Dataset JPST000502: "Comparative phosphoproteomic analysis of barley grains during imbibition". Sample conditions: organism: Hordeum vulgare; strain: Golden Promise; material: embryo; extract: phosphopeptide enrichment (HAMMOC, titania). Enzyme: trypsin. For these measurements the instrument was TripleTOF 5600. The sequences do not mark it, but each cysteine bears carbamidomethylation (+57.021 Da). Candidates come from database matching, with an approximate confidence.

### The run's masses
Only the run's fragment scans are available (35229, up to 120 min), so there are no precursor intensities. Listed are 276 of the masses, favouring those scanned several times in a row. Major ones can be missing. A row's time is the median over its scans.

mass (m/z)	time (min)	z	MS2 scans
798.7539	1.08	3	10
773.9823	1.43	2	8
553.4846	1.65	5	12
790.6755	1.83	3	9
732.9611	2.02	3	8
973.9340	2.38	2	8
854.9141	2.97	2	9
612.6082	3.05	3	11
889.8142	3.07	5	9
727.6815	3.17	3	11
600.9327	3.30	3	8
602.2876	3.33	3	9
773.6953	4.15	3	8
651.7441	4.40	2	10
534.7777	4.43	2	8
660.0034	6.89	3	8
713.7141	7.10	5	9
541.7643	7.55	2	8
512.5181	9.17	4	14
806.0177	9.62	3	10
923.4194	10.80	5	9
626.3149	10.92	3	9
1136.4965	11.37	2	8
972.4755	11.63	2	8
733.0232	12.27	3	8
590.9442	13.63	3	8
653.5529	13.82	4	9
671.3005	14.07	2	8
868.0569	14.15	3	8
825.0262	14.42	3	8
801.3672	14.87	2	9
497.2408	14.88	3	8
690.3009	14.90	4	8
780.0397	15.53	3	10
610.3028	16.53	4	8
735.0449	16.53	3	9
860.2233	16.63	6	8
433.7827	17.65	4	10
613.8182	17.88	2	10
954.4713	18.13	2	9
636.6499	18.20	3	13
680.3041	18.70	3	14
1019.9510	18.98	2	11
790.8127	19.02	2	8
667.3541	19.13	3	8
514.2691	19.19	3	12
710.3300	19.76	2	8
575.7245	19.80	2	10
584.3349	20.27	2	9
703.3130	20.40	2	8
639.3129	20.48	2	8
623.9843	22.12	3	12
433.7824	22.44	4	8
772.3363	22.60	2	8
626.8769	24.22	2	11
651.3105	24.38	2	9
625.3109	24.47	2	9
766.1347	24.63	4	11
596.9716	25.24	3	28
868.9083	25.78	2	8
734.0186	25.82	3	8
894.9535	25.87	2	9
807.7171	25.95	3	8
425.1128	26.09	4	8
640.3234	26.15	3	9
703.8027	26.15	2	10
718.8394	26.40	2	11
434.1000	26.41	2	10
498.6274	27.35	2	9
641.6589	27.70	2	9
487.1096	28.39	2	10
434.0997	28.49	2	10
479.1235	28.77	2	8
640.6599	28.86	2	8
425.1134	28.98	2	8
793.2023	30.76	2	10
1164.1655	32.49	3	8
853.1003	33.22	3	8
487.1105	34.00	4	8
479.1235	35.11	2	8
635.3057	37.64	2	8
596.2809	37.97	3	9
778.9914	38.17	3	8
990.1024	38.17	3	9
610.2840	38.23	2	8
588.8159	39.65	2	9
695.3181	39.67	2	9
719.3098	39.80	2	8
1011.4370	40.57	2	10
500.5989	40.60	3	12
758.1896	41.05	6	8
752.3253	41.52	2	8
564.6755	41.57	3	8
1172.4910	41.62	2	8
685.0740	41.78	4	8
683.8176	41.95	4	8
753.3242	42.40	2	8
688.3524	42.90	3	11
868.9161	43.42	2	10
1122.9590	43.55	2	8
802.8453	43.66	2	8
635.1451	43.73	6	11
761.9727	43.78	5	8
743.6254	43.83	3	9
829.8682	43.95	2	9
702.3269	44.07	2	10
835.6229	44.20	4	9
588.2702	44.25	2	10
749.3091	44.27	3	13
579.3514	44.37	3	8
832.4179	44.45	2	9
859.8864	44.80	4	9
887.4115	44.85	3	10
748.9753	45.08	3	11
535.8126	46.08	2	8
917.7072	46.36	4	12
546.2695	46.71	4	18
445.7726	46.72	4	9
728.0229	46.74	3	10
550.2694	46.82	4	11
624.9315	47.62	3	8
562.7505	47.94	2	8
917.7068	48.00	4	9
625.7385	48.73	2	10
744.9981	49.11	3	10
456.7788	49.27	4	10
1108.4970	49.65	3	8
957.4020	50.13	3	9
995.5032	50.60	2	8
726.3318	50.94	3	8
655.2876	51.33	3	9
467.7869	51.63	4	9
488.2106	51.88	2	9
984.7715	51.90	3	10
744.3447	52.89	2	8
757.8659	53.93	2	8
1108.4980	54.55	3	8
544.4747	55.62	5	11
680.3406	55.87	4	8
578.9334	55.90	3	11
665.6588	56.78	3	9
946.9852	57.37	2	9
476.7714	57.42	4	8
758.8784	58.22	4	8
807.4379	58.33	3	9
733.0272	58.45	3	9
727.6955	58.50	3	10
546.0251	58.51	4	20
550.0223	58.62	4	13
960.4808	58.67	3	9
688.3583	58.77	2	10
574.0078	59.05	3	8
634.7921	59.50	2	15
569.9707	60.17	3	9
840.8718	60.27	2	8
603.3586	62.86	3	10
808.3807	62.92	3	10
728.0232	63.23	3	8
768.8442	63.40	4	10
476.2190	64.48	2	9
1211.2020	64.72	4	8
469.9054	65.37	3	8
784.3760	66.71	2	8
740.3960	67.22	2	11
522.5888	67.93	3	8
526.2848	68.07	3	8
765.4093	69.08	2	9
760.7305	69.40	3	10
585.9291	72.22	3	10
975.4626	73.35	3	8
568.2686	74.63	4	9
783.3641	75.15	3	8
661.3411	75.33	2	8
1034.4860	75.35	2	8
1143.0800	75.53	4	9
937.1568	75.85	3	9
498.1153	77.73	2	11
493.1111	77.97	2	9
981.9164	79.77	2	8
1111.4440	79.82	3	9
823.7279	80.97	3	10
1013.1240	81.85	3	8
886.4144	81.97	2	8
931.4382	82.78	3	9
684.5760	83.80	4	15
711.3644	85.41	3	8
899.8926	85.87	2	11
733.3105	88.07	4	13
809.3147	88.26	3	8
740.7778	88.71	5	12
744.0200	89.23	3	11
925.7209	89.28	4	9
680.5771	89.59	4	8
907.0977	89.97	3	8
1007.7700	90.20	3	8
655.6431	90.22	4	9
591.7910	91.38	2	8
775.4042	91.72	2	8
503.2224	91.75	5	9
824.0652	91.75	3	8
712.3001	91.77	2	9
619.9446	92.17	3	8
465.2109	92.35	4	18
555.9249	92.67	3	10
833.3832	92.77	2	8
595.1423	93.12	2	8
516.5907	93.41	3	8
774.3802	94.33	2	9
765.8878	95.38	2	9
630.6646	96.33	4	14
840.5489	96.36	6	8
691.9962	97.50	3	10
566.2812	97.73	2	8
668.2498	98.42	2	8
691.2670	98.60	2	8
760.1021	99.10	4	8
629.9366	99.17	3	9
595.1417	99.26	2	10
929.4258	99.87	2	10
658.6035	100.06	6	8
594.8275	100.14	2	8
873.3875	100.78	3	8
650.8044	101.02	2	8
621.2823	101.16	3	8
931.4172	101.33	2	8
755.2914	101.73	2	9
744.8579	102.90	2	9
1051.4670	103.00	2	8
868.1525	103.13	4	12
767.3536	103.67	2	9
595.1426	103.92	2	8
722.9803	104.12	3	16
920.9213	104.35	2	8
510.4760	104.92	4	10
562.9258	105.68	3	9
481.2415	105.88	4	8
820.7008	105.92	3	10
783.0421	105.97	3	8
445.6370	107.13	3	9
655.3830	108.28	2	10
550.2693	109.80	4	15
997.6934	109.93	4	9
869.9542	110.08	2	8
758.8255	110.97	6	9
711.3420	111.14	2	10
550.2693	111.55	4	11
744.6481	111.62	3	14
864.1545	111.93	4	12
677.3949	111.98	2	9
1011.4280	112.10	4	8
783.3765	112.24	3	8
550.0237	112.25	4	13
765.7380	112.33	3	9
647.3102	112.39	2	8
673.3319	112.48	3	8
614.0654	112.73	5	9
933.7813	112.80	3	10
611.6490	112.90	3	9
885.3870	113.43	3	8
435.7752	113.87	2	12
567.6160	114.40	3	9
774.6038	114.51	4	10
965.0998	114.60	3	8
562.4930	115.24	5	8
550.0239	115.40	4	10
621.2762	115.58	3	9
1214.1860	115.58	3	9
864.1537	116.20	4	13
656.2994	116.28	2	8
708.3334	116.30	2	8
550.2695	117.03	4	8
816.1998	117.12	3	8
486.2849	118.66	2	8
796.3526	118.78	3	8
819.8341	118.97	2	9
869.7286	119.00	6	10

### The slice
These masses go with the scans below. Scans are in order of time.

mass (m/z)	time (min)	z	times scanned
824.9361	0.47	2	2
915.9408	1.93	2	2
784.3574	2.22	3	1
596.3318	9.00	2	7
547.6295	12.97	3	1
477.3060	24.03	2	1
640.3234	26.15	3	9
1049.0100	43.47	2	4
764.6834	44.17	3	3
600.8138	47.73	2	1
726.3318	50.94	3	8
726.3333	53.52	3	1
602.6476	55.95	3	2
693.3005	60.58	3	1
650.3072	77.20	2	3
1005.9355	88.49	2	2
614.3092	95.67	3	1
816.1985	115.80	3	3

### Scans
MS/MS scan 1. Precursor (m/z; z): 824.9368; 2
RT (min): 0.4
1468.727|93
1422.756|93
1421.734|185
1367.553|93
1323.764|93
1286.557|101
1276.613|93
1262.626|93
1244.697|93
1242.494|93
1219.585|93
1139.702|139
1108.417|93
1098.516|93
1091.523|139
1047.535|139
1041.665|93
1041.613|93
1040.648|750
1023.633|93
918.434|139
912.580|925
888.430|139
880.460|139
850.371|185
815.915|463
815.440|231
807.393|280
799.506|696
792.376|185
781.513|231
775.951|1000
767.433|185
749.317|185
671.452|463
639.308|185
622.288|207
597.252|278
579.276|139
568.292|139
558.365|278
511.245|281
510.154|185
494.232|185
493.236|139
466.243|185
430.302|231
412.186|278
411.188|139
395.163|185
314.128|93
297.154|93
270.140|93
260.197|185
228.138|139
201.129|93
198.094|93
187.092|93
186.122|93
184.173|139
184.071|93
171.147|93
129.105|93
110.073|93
Candidate sequences:
* LNS[+79.9663]DVQLQLQGLLK, probability 0.99
Labelled peaks: p-H3PO4++ at 775.951 | y8 at 912.580 | y9 at 1040.648 | y7 at 799.506 | y6 at 671.452 | b5-H3PO4 at 511.245 | b4-H3PO4 at 412.186 | y5 at 558.365 | y4 at 430.302 | y2 at 260.197 | b4 at 510.154 | b6-H3PO4 at 639.308 | b7 at 850.371 | y12 at 1421.734 | b2 at 228.138 | b8-H3PO4 at 880.460 | b9 at 1091.523 | y10 at 1139.702 | b3-H3PO4 at 297.154 | y9-NH3 at 1023.633 | b10 at 1219.585 | b11 at 1276.613 | y12-H3PO4 at 1323.764

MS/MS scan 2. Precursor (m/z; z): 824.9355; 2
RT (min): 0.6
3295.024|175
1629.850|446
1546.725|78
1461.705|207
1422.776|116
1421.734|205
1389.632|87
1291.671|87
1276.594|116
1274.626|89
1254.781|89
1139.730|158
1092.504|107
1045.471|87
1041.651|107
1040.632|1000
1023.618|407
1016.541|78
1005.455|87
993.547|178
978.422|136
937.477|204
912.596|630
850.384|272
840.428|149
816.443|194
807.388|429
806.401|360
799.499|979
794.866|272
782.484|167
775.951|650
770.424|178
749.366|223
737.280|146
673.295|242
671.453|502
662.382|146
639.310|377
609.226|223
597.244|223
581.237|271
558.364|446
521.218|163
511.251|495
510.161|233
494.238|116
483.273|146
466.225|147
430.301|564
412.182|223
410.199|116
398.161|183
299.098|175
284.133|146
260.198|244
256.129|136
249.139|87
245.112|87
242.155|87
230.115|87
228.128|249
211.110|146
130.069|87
The same precursor as scan 1 and at about the same time. The peaks in common include that scan's y2, y4, y5, y6, y7, y8, y9 and y12.
Candidate sequences:
* LNS[+79.9663]DVQLQLQGLLK, probability 0.99
Labelled peaks: y9 at 1040.632 | y7 at 799.499 | p-H3PO4++ at 775.951 | y8 at 912.596 | y4 at 430.301 | y6 at 671.453 | b5-H3PO4 at 511.251 | y5 at 558.364 | y9-NH3 at 1023.618 | b6-H3PO4 at 639.310 | b7 at 850.384 | a5 at 581.237 | y2 at 260.198 | b4 at 510.161 | b4-H3PO4 at 412.182 | b5 at 609.226 | y12 at 1421.734 | b9-H3PO4 at 993.547 | y7-NH3 at 782.484 | y10 at 1139.730 | b6 at 737.280 | b2-NH3 at 211.110 | y12-H3PO4++ at 662.382 | b8 at 978.422 | b11 at 1276.594

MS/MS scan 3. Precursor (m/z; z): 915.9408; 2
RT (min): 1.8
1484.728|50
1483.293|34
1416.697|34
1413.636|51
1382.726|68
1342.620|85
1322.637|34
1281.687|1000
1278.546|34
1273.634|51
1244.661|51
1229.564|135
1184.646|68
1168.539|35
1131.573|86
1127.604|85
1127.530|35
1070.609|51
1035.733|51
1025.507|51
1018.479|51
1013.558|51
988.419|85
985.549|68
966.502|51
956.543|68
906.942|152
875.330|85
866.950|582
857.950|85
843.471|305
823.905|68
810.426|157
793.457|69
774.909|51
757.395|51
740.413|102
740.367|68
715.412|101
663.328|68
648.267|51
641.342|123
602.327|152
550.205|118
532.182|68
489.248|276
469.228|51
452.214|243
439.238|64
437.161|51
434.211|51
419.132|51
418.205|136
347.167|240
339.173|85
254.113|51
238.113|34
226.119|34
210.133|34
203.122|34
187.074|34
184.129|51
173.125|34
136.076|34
Candidate sequences:
* [+42.0106]-AAS[+79.9663]PTPGGGGIGAILAAGDR, probability 0.98
Labelled peaks: y15 at 1281.687 | p-H3PO4++ at 866.950 | y9 at 843.471 | y5 at 489.248 | b5-H3PO4 at 452.214 | y3 at 347.167 | y19-H3PO4++ at 810.426 | y6 at 602.327 | p-H2O++ at 906.942 | y4 at 418.205 | b14 at 1229.564 | y15++ at 641.342 | y17++ at 740.413 | y7 at 715.412 | b14-H3PO4 at 1131.573 | y13 at 1127.604 | b10 at 875.330 | b11 at 988.419 | b15 at 1342.620 | y10 at 956.543 | b5-H2O at 532.182 | y18++ at 823.905 | y14 at 1184.646 | y16 at 1382.726 | b3-H3PO4 at 254.113 | y18-H3PO4++ at 774.909 | y11 at 1013.558 | b13-H3PO4 at 1018.479 | y12 at 1070.609 | b15-H3PO4 at 1244.661 | b17 at 1484.728

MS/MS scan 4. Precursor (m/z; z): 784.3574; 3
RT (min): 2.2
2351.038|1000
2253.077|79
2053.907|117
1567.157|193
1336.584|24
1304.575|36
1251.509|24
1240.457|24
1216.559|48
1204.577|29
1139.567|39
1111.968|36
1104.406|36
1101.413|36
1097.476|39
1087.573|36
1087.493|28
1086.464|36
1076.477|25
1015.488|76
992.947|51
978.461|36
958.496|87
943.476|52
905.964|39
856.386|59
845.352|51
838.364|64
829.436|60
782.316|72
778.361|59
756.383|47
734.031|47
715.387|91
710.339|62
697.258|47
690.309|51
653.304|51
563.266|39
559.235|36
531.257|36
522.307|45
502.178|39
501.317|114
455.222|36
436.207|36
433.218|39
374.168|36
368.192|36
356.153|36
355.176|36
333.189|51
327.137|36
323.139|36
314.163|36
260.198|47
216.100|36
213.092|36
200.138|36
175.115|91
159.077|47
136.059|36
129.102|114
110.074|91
Candidate sequences:
* KAPLRDGDS[+79.9663]DEEEGGVDNVLR, probability 0.65
* something unlisted, probability 0.35
Labelled peaks: p at 2351.038 | y19-H3PO4 at 2053.907 | y4 at 501.317 | y9 at 958.496 | y8 at 829.436 | p-H2O+++ at 778.361 | y11 at 1216.559 | b2 at 200.138 | b10-H2O++ at 559.235 | y20++ at 1111.968 | y19++ at 1076.477

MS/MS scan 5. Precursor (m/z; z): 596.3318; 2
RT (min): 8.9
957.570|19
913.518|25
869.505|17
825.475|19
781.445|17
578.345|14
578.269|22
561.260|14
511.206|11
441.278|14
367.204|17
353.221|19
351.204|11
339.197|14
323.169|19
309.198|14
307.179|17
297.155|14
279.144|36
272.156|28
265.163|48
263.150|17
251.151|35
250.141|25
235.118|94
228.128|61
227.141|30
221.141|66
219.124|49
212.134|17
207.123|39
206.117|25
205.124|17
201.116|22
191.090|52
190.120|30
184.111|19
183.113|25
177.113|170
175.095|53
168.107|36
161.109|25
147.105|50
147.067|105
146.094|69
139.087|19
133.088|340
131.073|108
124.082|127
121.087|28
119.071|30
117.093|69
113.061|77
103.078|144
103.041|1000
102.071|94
Candidate sequences: not identified

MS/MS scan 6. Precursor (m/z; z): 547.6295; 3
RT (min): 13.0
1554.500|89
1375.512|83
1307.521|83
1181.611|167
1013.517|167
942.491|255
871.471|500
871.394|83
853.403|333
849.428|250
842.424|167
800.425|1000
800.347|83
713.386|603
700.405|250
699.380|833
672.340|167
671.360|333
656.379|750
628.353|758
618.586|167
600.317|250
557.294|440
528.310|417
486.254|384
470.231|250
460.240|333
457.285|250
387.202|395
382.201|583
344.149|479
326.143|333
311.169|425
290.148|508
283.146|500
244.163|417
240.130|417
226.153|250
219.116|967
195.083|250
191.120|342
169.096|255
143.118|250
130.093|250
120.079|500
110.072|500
Candidate sequences:
* FAVAAPAAAASGGAAAAAPK, probability 0.98
Labelled peaks: y10 at 800.425 | b2 at 219.116 | b8 at 699.380 | b7 at 628.353 | y8 at 656.379 | y9 at 713.386 | immonium F at 120.079 | y11 at 871.471 | AAPA internal at 311.169 | y2 at 244.163 | y6 at 528.310 | a2 at 191.120 | AP internal at 169.096 | y12 at 942.491 | y5 at 457.285 | y2-H2O at 226.153 | y15 at 1181.611

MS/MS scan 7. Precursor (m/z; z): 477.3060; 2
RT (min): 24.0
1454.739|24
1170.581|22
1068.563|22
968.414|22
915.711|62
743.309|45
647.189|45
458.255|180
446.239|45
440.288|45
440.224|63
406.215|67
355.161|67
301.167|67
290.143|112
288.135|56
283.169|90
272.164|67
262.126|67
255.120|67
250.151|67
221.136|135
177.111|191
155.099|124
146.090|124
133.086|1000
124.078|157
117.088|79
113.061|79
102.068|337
Candidate sequences: no reliable match

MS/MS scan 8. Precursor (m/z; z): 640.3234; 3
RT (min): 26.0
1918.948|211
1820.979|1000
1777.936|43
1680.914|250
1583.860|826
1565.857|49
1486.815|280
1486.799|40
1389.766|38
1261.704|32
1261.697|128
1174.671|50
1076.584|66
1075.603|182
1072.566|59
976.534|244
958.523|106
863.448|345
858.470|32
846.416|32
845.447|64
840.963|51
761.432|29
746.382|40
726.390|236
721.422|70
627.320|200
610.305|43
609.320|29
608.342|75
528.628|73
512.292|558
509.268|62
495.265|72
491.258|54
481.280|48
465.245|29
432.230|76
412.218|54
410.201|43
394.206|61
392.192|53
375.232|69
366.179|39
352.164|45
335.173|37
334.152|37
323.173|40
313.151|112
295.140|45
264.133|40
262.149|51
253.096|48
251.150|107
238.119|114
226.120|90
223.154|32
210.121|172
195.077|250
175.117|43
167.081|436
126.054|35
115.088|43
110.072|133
Candidate sequences:
* AS[+79.9663]PPPQSVVLHVDHLSR, probability 0.99
Labelled peaks: y14 at 1583.860 | y4 at 512.292 | y7 at 863.448 | y13 at 1486.815 | y15 at 1680.914 | y8 at 976.534 | y6 at 726.390 | p at 1918.948 | y5 at 627.320 | y9 at 1075.603 | immonium H at 110.072 | b3-H3PO4 at 238.119 | PQS internal at 313.151 | LH internal at 251.150 | PQ internal at 226.120 | y7++ at 432.230 | PPQSVV internal at 608.342 | y14+++ at 528.628 | y4-NH3 at 495.265 | y3 at 375.232 | b9-H3PO4 at 845.447 | PPQSV internal at 509.268 | PQSV internal at 412.218 | y2 at 262.149 | y15++ at 840.963 | y10 at 1174.671 | y14-H2O at 1565.857 | DH internal at 253.096 | HVD internal at 352.164 | PQS-H2O internal at 295.140 | y1 at 175.117 | PPQS internal at 410.201 | PPQ internal at 323.173 | b8-H3PO4 at 746.382 | DHL internal at 366.179 | y12 at 1389.766 | b4-H3PO4 at 335.173 | LH-CO internal at 223.154 | y7-NH3 at 846.416 | y11 at 1261.704 | LHVD internal at 465.245

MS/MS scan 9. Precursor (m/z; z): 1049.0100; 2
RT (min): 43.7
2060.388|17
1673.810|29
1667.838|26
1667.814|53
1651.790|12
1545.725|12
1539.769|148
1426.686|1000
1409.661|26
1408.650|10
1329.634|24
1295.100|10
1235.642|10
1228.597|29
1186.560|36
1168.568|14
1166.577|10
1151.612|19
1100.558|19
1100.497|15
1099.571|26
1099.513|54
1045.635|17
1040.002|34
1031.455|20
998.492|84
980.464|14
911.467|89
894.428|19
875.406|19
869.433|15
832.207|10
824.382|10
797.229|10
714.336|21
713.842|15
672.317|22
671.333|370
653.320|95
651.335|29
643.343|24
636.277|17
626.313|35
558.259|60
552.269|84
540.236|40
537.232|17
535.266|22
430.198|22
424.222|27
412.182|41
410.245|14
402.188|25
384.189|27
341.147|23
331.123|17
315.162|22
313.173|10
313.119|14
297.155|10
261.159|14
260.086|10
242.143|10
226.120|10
Candidate sequences:
* AGDSVQLPTETSPYVQYNK, probability 0.99
Labelled peaks: y12 at 1426.686 | b7 at 671.333 | y13 at 1539.769 | b7-H2O at 653.320 | y7 at 911.467 | b10 at 998.492 | y4 at 552.269 | b6 at 558.259 | b11 at 1099.513 | b5-H2O at 412.182 | b6-H2O at 540.236 | b12 at 1186.560 | p-H2O++ at 1040.002 | y10 at 1228.597 | y5 at 651.335 | b16 at 1673.810 | y3 at 424.222 | y12-NH3 at 1409.661 | y14 at 1667.838 | a7 at 643.343 | y11 at 1329.634 | b5 at 430.198 | y7-NH3 at 894.428 | b4 at 331.123 | y12++ at 713.842 | b9 at 869.433 | y2 at 261.159 | b4-H2O at 313.119 | b10-H2O at 980.464 | b12-H2O at 1168.568 | b15 at 1545.725 | GDS internal at 260.086 | y12-H2O at 1408.650

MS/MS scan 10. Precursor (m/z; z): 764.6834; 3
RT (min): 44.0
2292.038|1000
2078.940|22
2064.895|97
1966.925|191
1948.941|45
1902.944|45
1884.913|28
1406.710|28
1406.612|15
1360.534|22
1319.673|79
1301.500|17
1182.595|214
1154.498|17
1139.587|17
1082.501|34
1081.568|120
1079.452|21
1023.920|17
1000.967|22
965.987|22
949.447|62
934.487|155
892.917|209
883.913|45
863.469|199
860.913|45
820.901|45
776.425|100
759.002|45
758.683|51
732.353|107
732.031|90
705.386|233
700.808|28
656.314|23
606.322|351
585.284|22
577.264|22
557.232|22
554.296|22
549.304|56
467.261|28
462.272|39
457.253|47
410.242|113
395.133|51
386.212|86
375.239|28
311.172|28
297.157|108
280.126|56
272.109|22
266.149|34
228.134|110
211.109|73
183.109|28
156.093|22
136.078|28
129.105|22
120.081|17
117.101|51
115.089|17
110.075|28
Candidate sequences:
* VQS[+79.9663]LGSSM[+15.9949]SHTFASAVGSSISR, probability 0.99
Labelled peaks: p at 2292.038 | y6 at 606.322 | y7 at 705.386 | y12 at 1182.595 | y18++ at 892.917 | y9 at 863.469 | y20-H3PO4 at 1966.925 | y10 at 934.487 | y11 at 1081.568 | b4-H3PO4 at 410.242 | b2 at 228.134 | b3-H3PO4 at 297.157 | y8 at 776.425 | y20 at 2064.895 | p-H3PO4+++ at 732.031 | y13 at 1319.673 | b2-NH3 at 211.109 | y19++ at 949.447 | y5 at 549.304 | p-H2O+++ at 758.683 | b3 at 395.133 | p-NH3+++ at 759.002 | y16++ at 820.901 | y18-CH4SO++ at 860.913 | y18-H2O++ at 883.913 | y4 at 462.272 | y5-H2O++ at 266.149 | y14 at 1406.710 | y3 at 375.239 | b5-H3PO4 at 467.261 | b6-H3PO4 at 554.296 | immonium F at 120.081

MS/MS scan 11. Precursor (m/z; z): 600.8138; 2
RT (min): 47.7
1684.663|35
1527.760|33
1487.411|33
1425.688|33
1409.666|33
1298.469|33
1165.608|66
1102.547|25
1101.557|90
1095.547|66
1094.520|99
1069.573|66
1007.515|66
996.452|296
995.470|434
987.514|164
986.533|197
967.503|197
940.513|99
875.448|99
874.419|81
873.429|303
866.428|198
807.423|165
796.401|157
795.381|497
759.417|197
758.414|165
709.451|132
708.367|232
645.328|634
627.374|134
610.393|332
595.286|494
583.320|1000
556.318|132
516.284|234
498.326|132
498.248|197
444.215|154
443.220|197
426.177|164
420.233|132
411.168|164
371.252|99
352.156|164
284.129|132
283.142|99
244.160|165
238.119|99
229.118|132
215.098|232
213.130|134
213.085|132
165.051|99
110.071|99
Candidate sequences:
* VDIDIEGLGNR, probability 0.99
Labelled peaks: y6 at 645.328 | y8 at 873.429 | y5 at 516.284 | b4 at 443.220 | y9 at 986.533 | y7 at 758.414 | y10 at 1101.557

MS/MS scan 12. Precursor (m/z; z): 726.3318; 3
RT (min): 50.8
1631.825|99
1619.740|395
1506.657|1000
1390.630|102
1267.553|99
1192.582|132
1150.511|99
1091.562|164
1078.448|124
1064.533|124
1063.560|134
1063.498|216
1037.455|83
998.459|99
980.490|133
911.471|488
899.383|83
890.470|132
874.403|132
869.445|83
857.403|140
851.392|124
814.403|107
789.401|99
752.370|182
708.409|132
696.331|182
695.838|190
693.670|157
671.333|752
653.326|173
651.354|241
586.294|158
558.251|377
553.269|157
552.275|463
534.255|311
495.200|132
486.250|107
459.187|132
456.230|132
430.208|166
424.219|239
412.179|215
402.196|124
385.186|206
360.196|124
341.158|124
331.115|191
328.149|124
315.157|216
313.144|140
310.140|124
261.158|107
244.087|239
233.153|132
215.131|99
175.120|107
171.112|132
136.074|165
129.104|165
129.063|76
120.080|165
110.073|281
Relative to scan 9, the neutral mass is about 79.97 Da heavier. Recurring here: scan 9's b6, b7, b9, y2, y3, y4 and y7. Shifted by that mass: scan 9's y12 to 1506.657, y13 to 1619.740.
Candidate sequences:
* AGDSVQLPTETS[+79.9663]PYVQYNK, probability 0.95
Labelled peaks: y12 at 1506.657 | b7 at 671.333 | y7 at 911.471 | y4 at 552.275 | y13 at 1619.740 | b6 at 558.251 | y5 at 651.354 | y3 at 424.219 | b5-H2O at 412.179 | b7-H2O at 653.326 | y1-H2O at 129.104 | immonium Y at 136.074 | p-H3PO4+++ at 693.670 | y8-H3PO4 at 980.490 | y7++ at 456.230 | y14++ at 874.403 | PTE-H2O internal at 310.140 | PTE internal at 328.149 | y8 at 1078.448 | y2 at 261.158 | y6 at 814.403 | b10 at 998.459 | b9 at 869.445

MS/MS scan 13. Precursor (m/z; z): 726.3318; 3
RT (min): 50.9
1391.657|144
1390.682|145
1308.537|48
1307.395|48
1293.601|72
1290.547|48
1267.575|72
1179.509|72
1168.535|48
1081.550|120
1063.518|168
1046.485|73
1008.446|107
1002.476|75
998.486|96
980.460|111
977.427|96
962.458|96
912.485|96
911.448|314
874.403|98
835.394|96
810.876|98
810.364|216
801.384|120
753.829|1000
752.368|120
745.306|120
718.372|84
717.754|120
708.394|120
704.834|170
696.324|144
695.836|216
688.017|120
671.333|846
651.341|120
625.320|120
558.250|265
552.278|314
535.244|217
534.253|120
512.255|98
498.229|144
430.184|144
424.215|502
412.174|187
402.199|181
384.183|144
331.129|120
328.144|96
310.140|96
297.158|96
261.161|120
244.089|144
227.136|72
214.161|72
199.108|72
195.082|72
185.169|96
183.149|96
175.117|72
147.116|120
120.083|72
The same precursor as scan 12 and at about the same time. The peaks in common include scan 12's b6, b7, y3, y4, y5 and y14++.
Candidate sequences:
* AGDSVQLPTETS[+79.9663]PYVQYNK, probability 0.55
* AGDSVQLPTET[+79.9663]SPYVQYNK, probability 0.40
Labelled peaks, assuming the first: y12++ at 753.829 | b7 at 671.333 | y3 at 424.215 | y4 at 552.278 | y7 at 911.448 | b6 at 558.250 | y4-NH3 at 535.244 | y13++ at 810.364 | y12-H3PO4++ at 704.834 | b3 at 244.089 | b4 at 331.129 | y5 at 651.341 | y12-NH3++ at 745.306 | y9-H3PO4 at 1081.550 | b10-H2O at 980.460 | y14++ at 874.403 | b10 at 998.486 | PT internal at 199.108 | y9 at 1179.509 | b12-H3PO4 at 1168.535 | y10-H2O at 1290.547 | y10 at 1308.537

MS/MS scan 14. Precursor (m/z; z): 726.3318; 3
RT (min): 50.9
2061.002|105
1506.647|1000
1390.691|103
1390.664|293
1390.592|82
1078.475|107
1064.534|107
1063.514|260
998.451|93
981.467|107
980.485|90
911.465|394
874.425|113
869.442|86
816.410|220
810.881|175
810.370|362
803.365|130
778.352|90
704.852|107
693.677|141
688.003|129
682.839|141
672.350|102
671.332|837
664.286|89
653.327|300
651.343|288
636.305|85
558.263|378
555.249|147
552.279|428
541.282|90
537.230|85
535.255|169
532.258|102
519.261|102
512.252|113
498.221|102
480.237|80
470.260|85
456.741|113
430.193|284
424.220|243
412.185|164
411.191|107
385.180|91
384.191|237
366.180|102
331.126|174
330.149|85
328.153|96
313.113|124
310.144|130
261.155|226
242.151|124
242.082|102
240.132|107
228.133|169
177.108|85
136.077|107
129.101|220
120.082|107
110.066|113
The same precursor as scan 12 and at about the same time. The peaks in common include scan 12's b7, b9, y2, y3, y4, y5, y7 and y12.
Candidate sequences:
* AGDSVQLPTETS[+79.9663]PYVQYNK, probability 0.95
Labelled peaks: y12 at 1506.647 | b7 at 671.332 | y4 at 552.279 | y7 at 911.465 | y13++ at 810.370 | b7-H2O at 653.327 | y5 at 651.343 | b5 at 430.193 | y3 at 424.220 | y2 at 261.155 | y1-H2O at 129.101 | b4 at 331.126 | VQ internal at 228.133 | y4-NH3 at 535.255 | b5-H2O at 412.185 | p-H3PO4+++ at 693.677 | QL internal at 242.151 | b4-H2O at 313.113 | immonium Y at 136.077 | y12-H3PO4++ at 704.852 | b10-NH3 at 981.467 | y8 at 1078.475 | PTE internal at 328.153 | b10-H2O at 980.485 | b9 at 869.442

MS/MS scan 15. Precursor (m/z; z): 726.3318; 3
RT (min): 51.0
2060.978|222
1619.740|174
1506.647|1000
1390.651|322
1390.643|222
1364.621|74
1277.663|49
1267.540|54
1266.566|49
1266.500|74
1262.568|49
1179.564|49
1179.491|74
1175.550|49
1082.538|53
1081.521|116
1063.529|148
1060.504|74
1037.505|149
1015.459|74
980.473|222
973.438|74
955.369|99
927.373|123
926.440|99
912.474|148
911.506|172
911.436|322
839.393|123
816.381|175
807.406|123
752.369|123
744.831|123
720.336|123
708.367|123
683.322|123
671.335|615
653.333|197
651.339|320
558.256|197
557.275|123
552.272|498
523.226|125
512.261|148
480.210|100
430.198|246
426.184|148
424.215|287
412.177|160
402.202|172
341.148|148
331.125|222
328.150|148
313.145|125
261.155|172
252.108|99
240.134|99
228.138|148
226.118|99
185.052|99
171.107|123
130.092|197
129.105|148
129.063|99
Same precursor as scan 12 and at about the same time. Shared peaks include that scan's b6, b7, y2, y3, y4, y5, y12 and y13.
Candidate sequences:
* AGDSVQLPTETS[+79.9663]PYVQYNK, probability 0.90
* AGDSVQLPTET[+79.9663]SPYVQYNK, probability 0.05
Labelled peaks, assuming the first: y12 at 1506.647 | b7 at 671.335 | y4 at 552.272 | y5 at 651.339 | y3 at 424.215 | b5 at 430.198 | b10-H2O at 980.473 | b4 at 331.125 | b7-H2O at 653.333 | b6 at 558.256 | y13 at 1619.740 | y2 at 261.155 | b5-H2O at 412.177 | PTE internal at 328.150 | p-H2O+++ at 720.336 | y12-H2O++ at 744.831 | b11-H2O at 1081.521 | y9 at 1179.491 | b12 at 1266.500

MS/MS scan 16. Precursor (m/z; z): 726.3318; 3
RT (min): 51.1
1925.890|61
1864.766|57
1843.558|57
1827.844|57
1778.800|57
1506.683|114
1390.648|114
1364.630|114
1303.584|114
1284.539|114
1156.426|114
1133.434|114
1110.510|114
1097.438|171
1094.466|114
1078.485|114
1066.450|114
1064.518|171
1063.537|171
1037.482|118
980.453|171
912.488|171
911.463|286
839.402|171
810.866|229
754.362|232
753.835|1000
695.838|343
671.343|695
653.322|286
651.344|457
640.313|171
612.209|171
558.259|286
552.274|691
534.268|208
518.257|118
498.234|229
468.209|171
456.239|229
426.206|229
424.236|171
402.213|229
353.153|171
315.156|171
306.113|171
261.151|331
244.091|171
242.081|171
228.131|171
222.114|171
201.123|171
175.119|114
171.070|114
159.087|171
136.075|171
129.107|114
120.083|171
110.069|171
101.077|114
The same precursor as scan 12 and at about the same time. Shared peaks include scan 12's b6, b7, y2, y4, y5, y7 and y7++.
Candidate sequences:
* AGDSVQLPTETS[+79.9663]PYVQYNK, probability 0.65
* AGDSVQLPTET[+79.9663]SPYVQYNK, probability 0.15
* AGDSVQLPT[+79.9663]ETSPYVQYNK, probability 0.05
Labelled peaks, assuming the first: y12++ at 753.835 | b7 at 671.343 | y4 at 552.274 | y5 at 651.344 | y2 at 261.151 | b6 at 558.259 | b7-H2O at 653.322 | y7 at 911.463 | y7++ at 456.239 | y4-H2O at 534.268 | immonium Y at 136.075 | b3 at 244.091 | b10-H2O at 980.453

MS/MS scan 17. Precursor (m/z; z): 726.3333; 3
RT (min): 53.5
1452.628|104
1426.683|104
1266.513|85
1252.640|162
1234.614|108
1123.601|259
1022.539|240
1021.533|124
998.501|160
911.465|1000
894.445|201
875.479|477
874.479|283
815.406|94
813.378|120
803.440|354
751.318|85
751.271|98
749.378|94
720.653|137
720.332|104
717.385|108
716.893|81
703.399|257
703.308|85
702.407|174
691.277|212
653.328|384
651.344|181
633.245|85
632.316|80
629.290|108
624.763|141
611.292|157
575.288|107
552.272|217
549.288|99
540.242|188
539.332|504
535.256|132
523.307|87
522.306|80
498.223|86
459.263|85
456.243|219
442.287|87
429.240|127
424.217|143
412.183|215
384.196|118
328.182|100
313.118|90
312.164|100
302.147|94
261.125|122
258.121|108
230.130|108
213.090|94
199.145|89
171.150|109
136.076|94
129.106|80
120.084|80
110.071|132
The same precursor as scan 12, but 3 min later. A modification may sit on another residue here, which would move the fragments between the two sites. The peaks in common include scan 12's y3, y4, y5 and y7.
Candidate sequences:
* AGDS[+79.9663]VQLPTETSPYVQYNK, probability 0.98
Labelled peaks: y7 at 911.465 | b7-H3PO4 at 653.328 | y7++ at 456.243 | y4 at 552.272 | b5-H3PO4 at 412.183 | y7-NH3 at 894.445 | b6-H3PO4 at 540.242 | y5 at 651.344 | y8 at 998.501 | y3 at 424.217 | p-NH3+++ at 720.653 | y4-NH3 at 535.256 | y12 at 1426.683 | p-H2O+++ at 720.332 | immonium Y at 136.076 | b4-H3PO4 at 313.118 | b12 at 1266.513

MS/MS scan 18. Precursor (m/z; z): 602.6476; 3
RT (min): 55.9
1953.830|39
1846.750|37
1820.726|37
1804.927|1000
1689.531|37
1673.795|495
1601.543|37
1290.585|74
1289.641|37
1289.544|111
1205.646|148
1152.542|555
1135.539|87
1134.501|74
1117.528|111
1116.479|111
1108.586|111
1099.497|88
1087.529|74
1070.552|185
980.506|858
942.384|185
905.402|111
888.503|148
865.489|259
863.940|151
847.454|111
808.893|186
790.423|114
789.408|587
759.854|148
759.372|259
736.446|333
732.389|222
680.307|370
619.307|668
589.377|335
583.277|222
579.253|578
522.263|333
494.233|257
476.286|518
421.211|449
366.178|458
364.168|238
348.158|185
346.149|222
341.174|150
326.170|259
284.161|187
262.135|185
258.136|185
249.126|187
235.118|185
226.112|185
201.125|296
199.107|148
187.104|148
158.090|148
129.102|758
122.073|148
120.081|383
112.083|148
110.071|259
Candidate sequences:
* DLKEDPKDEFLSTLR, probability 0.99
Labelled peaks: y8 at 980.506 | y13++ at 789.408 | y4 at 476.286 | immonium F at 120.081 | y5 at 589.377 | y6 at 736.446 | a2 at 201.125 | y7 at 865.489 | b5-H2O at 583.277 | b4-NH3++ at 235.118 | y1-NH3 at 158.090 | y10 at 1205.646 | y9 at 1108.586 | y7-H2O at 847.454

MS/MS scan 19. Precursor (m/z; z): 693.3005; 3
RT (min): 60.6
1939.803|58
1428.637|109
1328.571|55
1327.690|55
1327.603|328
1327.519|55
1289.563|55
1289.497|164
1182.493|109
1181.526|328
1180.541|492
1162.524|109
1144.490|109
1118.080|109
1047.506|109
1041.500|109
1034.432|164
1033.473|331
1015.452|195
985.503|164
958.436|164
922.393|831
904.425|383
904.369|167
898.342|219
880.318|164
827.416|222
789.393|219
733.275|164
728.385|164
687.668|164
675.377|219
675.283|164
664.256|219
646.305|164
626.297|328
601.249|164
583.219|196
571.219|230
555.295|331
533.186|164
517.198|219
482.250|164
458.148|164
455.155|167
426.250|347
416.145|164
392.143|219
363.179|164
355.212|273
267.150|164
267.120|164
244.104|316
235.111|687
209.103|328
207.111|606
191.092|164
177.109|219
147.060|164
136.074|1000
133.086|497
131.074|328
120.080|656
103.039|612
Candidate sequences:
* YAGDQDTFFEDYAEAHAK, probability 0.99
Labelled peaks: immonium Y at 136.074 | y16++ at 922.393 | b2 at 235.111 | immonium F at 120.080 | a2 at 207.111 | y10 at 1180.541 | y8 at 904.425 | y4 at 426.250 | y9 at 1033.473 | y5 at 555.295 | AH internal at 209.103 | y11 at 1327.603 | y3 at 355.212 | b5-H2O at 517.198 | y7 at 789.393 | y9-H2O at 1015.452 | GDQD internal at 416.145 | b7-H2O at 733.275 | b11 at 1289.497 | y10-H2O at 1162.524 | y12 at 1428.637

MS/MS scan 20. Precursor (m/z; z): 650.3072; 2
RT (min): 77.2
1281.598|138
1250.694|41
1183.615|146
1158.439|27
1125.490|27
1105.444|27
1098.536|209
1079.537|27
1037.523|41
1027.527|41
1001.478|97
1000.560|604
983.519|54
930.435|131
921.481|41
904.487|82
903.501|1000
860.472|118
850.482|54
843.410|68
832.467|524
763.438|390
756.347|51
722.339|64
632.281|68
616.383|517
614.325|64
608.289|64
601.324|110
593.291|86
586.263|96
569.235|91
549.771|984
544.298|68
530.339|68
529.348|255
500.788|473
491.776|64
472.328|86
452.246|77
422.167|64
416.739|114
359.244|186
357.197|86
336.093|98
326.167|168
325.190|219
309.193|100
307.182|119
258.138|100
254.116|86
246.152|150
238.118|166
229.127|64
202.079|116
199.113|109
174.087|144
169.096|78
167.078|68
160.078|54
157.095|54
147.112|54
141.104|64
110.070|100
Candidate sequences:
* NSPAS[+79.9663]FSGLLAR, probability 0.98
Labelled peaks: y9-H3PO4 at 903.501 | y10++ at 549.771 | y10-H3PO4 at 1000.560 | y8-H3PO4 at 832.467 | y6 at 616.383 | y10-H3PO4++ at 500.788 | y7 at 763.438 | y5 at 529.348 | y10 at 1098.536 | y3 at 359.244 | y2 at 246.152 | a2 at 174.087 | y8 at 930.435 | b2 at 202.079 | y8-H3PO4++ at 416.739 | p-H3PO4++ at 601.324 | PAS[+79.9663] internal at 336.093 | y9 at 1001.478 | b6-H3PO4 at 586.263 | y11++ at 593.291 | y4 at 472.328 | PA internal at 169.096 | y11-H3PO4++ at 544.298 | b9-H3PO4 at 843.410 | PA-CO internal at 141.104 | y2-NH3 at 229.127 | b11-H3PO4 at 1027.527 | b11 at 1125.490

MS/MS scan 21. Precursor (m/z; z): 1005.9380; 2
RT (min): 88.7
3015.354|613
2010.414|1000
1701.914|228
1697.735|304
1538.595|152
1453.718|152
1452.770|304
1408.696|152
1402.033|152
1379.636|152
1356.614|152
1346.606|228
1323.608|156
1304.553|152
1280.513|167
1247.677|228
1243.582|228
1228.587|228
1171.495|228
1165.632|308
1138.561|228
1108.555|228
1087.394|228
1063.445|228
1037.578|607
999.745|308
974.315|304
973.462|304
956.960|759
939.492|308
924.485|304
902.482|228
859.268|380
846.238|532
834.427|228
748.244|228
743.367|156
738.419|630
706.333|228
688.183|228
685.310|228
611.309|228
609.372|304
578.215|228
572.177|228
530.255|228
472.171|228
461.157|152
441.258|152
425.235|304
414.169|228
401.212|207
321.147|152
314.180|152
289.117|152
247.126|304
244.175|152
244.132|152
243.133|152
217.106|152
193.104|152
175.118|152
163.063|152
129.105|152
Candidate sequences:
* NAKPVVEWLQSAES[+79.9663]DEE, probability 0.75
* NAKPVVEWLQS[+79.9663]AESDEE, probability 0.25
Labelled peaks, assuming the first: p-H3PO4++ at 956.960 | b7 at 738.419 | b9 at 1037.578 | y7 at 846.238 | b10 at 1165.632 | b6 at 609.372 | b8 at 924.485 | y8 at 974.315 | b13 at 1452.770 | y5 at 688.183 | y9 at 1087.394 | b3 at 314.180 | y4-H3PO4 at 461.157 | y11-H3PO4 at 1304.553

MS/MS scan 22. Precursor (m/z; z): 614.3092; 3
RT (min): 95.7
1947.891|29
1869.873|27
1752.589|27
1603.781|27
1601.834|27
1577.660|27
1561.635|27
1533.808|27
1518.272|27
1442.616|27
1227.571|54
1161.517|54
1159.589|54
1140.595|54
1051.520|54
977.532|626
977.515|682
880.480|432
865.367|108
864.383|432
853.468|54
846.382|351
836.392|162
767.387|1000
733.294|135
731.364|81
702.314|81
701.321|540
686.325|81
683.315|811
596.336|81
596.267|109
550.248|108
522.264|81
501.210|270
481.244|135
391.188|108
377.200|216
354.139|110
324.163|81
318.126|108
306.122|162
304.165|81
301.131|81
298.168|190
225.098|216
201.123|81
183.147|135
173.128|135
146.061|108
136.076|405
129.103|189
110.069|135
Candidate sequences:
* HSEFISYPISLW[+3.9949]TEK, probability 0.90
Labelled peaks: y6 at 767.387 | b6-H2O at 683.315 | y8 at 977.532 | b6 at 701.321 | y7 at 880.480 | b7 at 864.383 | immonium Y at 136.076 | b7-H2O at 846.382 | b4 at 501.210 | b2 at 225.098 | y3 at 377.200 | y1-H2O at 129.103 | a7 at 836.392 | immonium H at 110.069 | IS-CO internal at 173.128 | b3 at 354.139 | y4-NH3 at 550.248 | IS internal at 201.123 | LW[+3.9949] internal at 304.165 | y9 at 1140.595

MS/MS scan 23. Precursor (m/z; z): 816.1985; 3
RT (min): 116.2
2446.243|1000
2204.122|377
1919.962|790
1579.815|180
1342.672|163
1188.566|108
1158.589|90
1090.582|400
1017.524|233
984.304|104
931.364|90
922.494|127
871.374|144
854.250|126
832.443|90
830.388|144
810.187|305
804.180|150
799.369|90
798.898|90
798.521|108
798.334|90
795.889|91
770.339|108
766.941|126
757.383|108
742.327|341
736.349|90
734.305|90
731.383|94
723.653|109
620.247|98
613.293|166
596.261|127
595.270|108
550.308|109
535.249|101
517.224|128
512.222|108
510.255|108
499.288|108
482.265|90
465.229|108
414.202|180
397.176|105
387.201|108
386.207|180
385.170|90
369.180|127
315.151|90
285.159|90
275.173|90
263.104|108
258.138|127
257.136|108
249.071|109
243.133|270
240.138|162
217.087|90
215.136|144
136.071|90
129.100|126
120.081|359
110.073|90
Candidate sequences: unidentified

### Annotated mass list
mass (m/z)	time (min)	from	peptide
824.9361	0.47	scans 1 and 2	LNS[+79.9663]DVQLQLQGLLK
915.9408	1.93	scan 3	[+42.0106]-AAS[+79.9663]PTPGGGGIGAILAAGDR
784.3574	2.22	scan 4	KAPLRDGDS[+79.9663]DEEEGGVDNVLR (uncertain)
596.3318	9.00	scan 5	unassigned
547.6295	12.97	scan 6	FAVAAPAAAASGGAAAAAPK
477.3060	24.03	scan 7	unassigned
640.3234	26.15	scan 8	AS[+79.9663]PPPQSVVLHVDHLSR
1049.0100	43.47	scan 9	AGDSVQLPTETSPYVQYNK
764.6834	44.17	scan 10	VQS[+79.9663]LGSSM[+15.9949]SHTFASAVGSSISR
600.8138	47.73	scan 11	VDIDIEGLGNR
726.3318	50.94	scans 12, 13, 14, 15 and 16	AGDSVQLPTETS[+79.9663]PYVQYNK
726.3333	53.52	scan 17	AGDS[+79.9663]VQLPTETSPYVQYNK
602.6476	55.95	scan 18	DLKEDPKDEFLSTLR
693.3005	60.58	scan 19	YAGDQDTFFEDYAEAHAK
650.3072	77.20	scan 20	NSPAS[+79.9663]FSGLLAR
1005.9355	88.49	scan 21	NAKPVVEWLQSAES[+79.9663]DEE (site uncertain)
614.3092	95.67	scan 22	HSEFISYPISLW[+3.9949]TEK
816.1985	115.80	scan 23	unassigned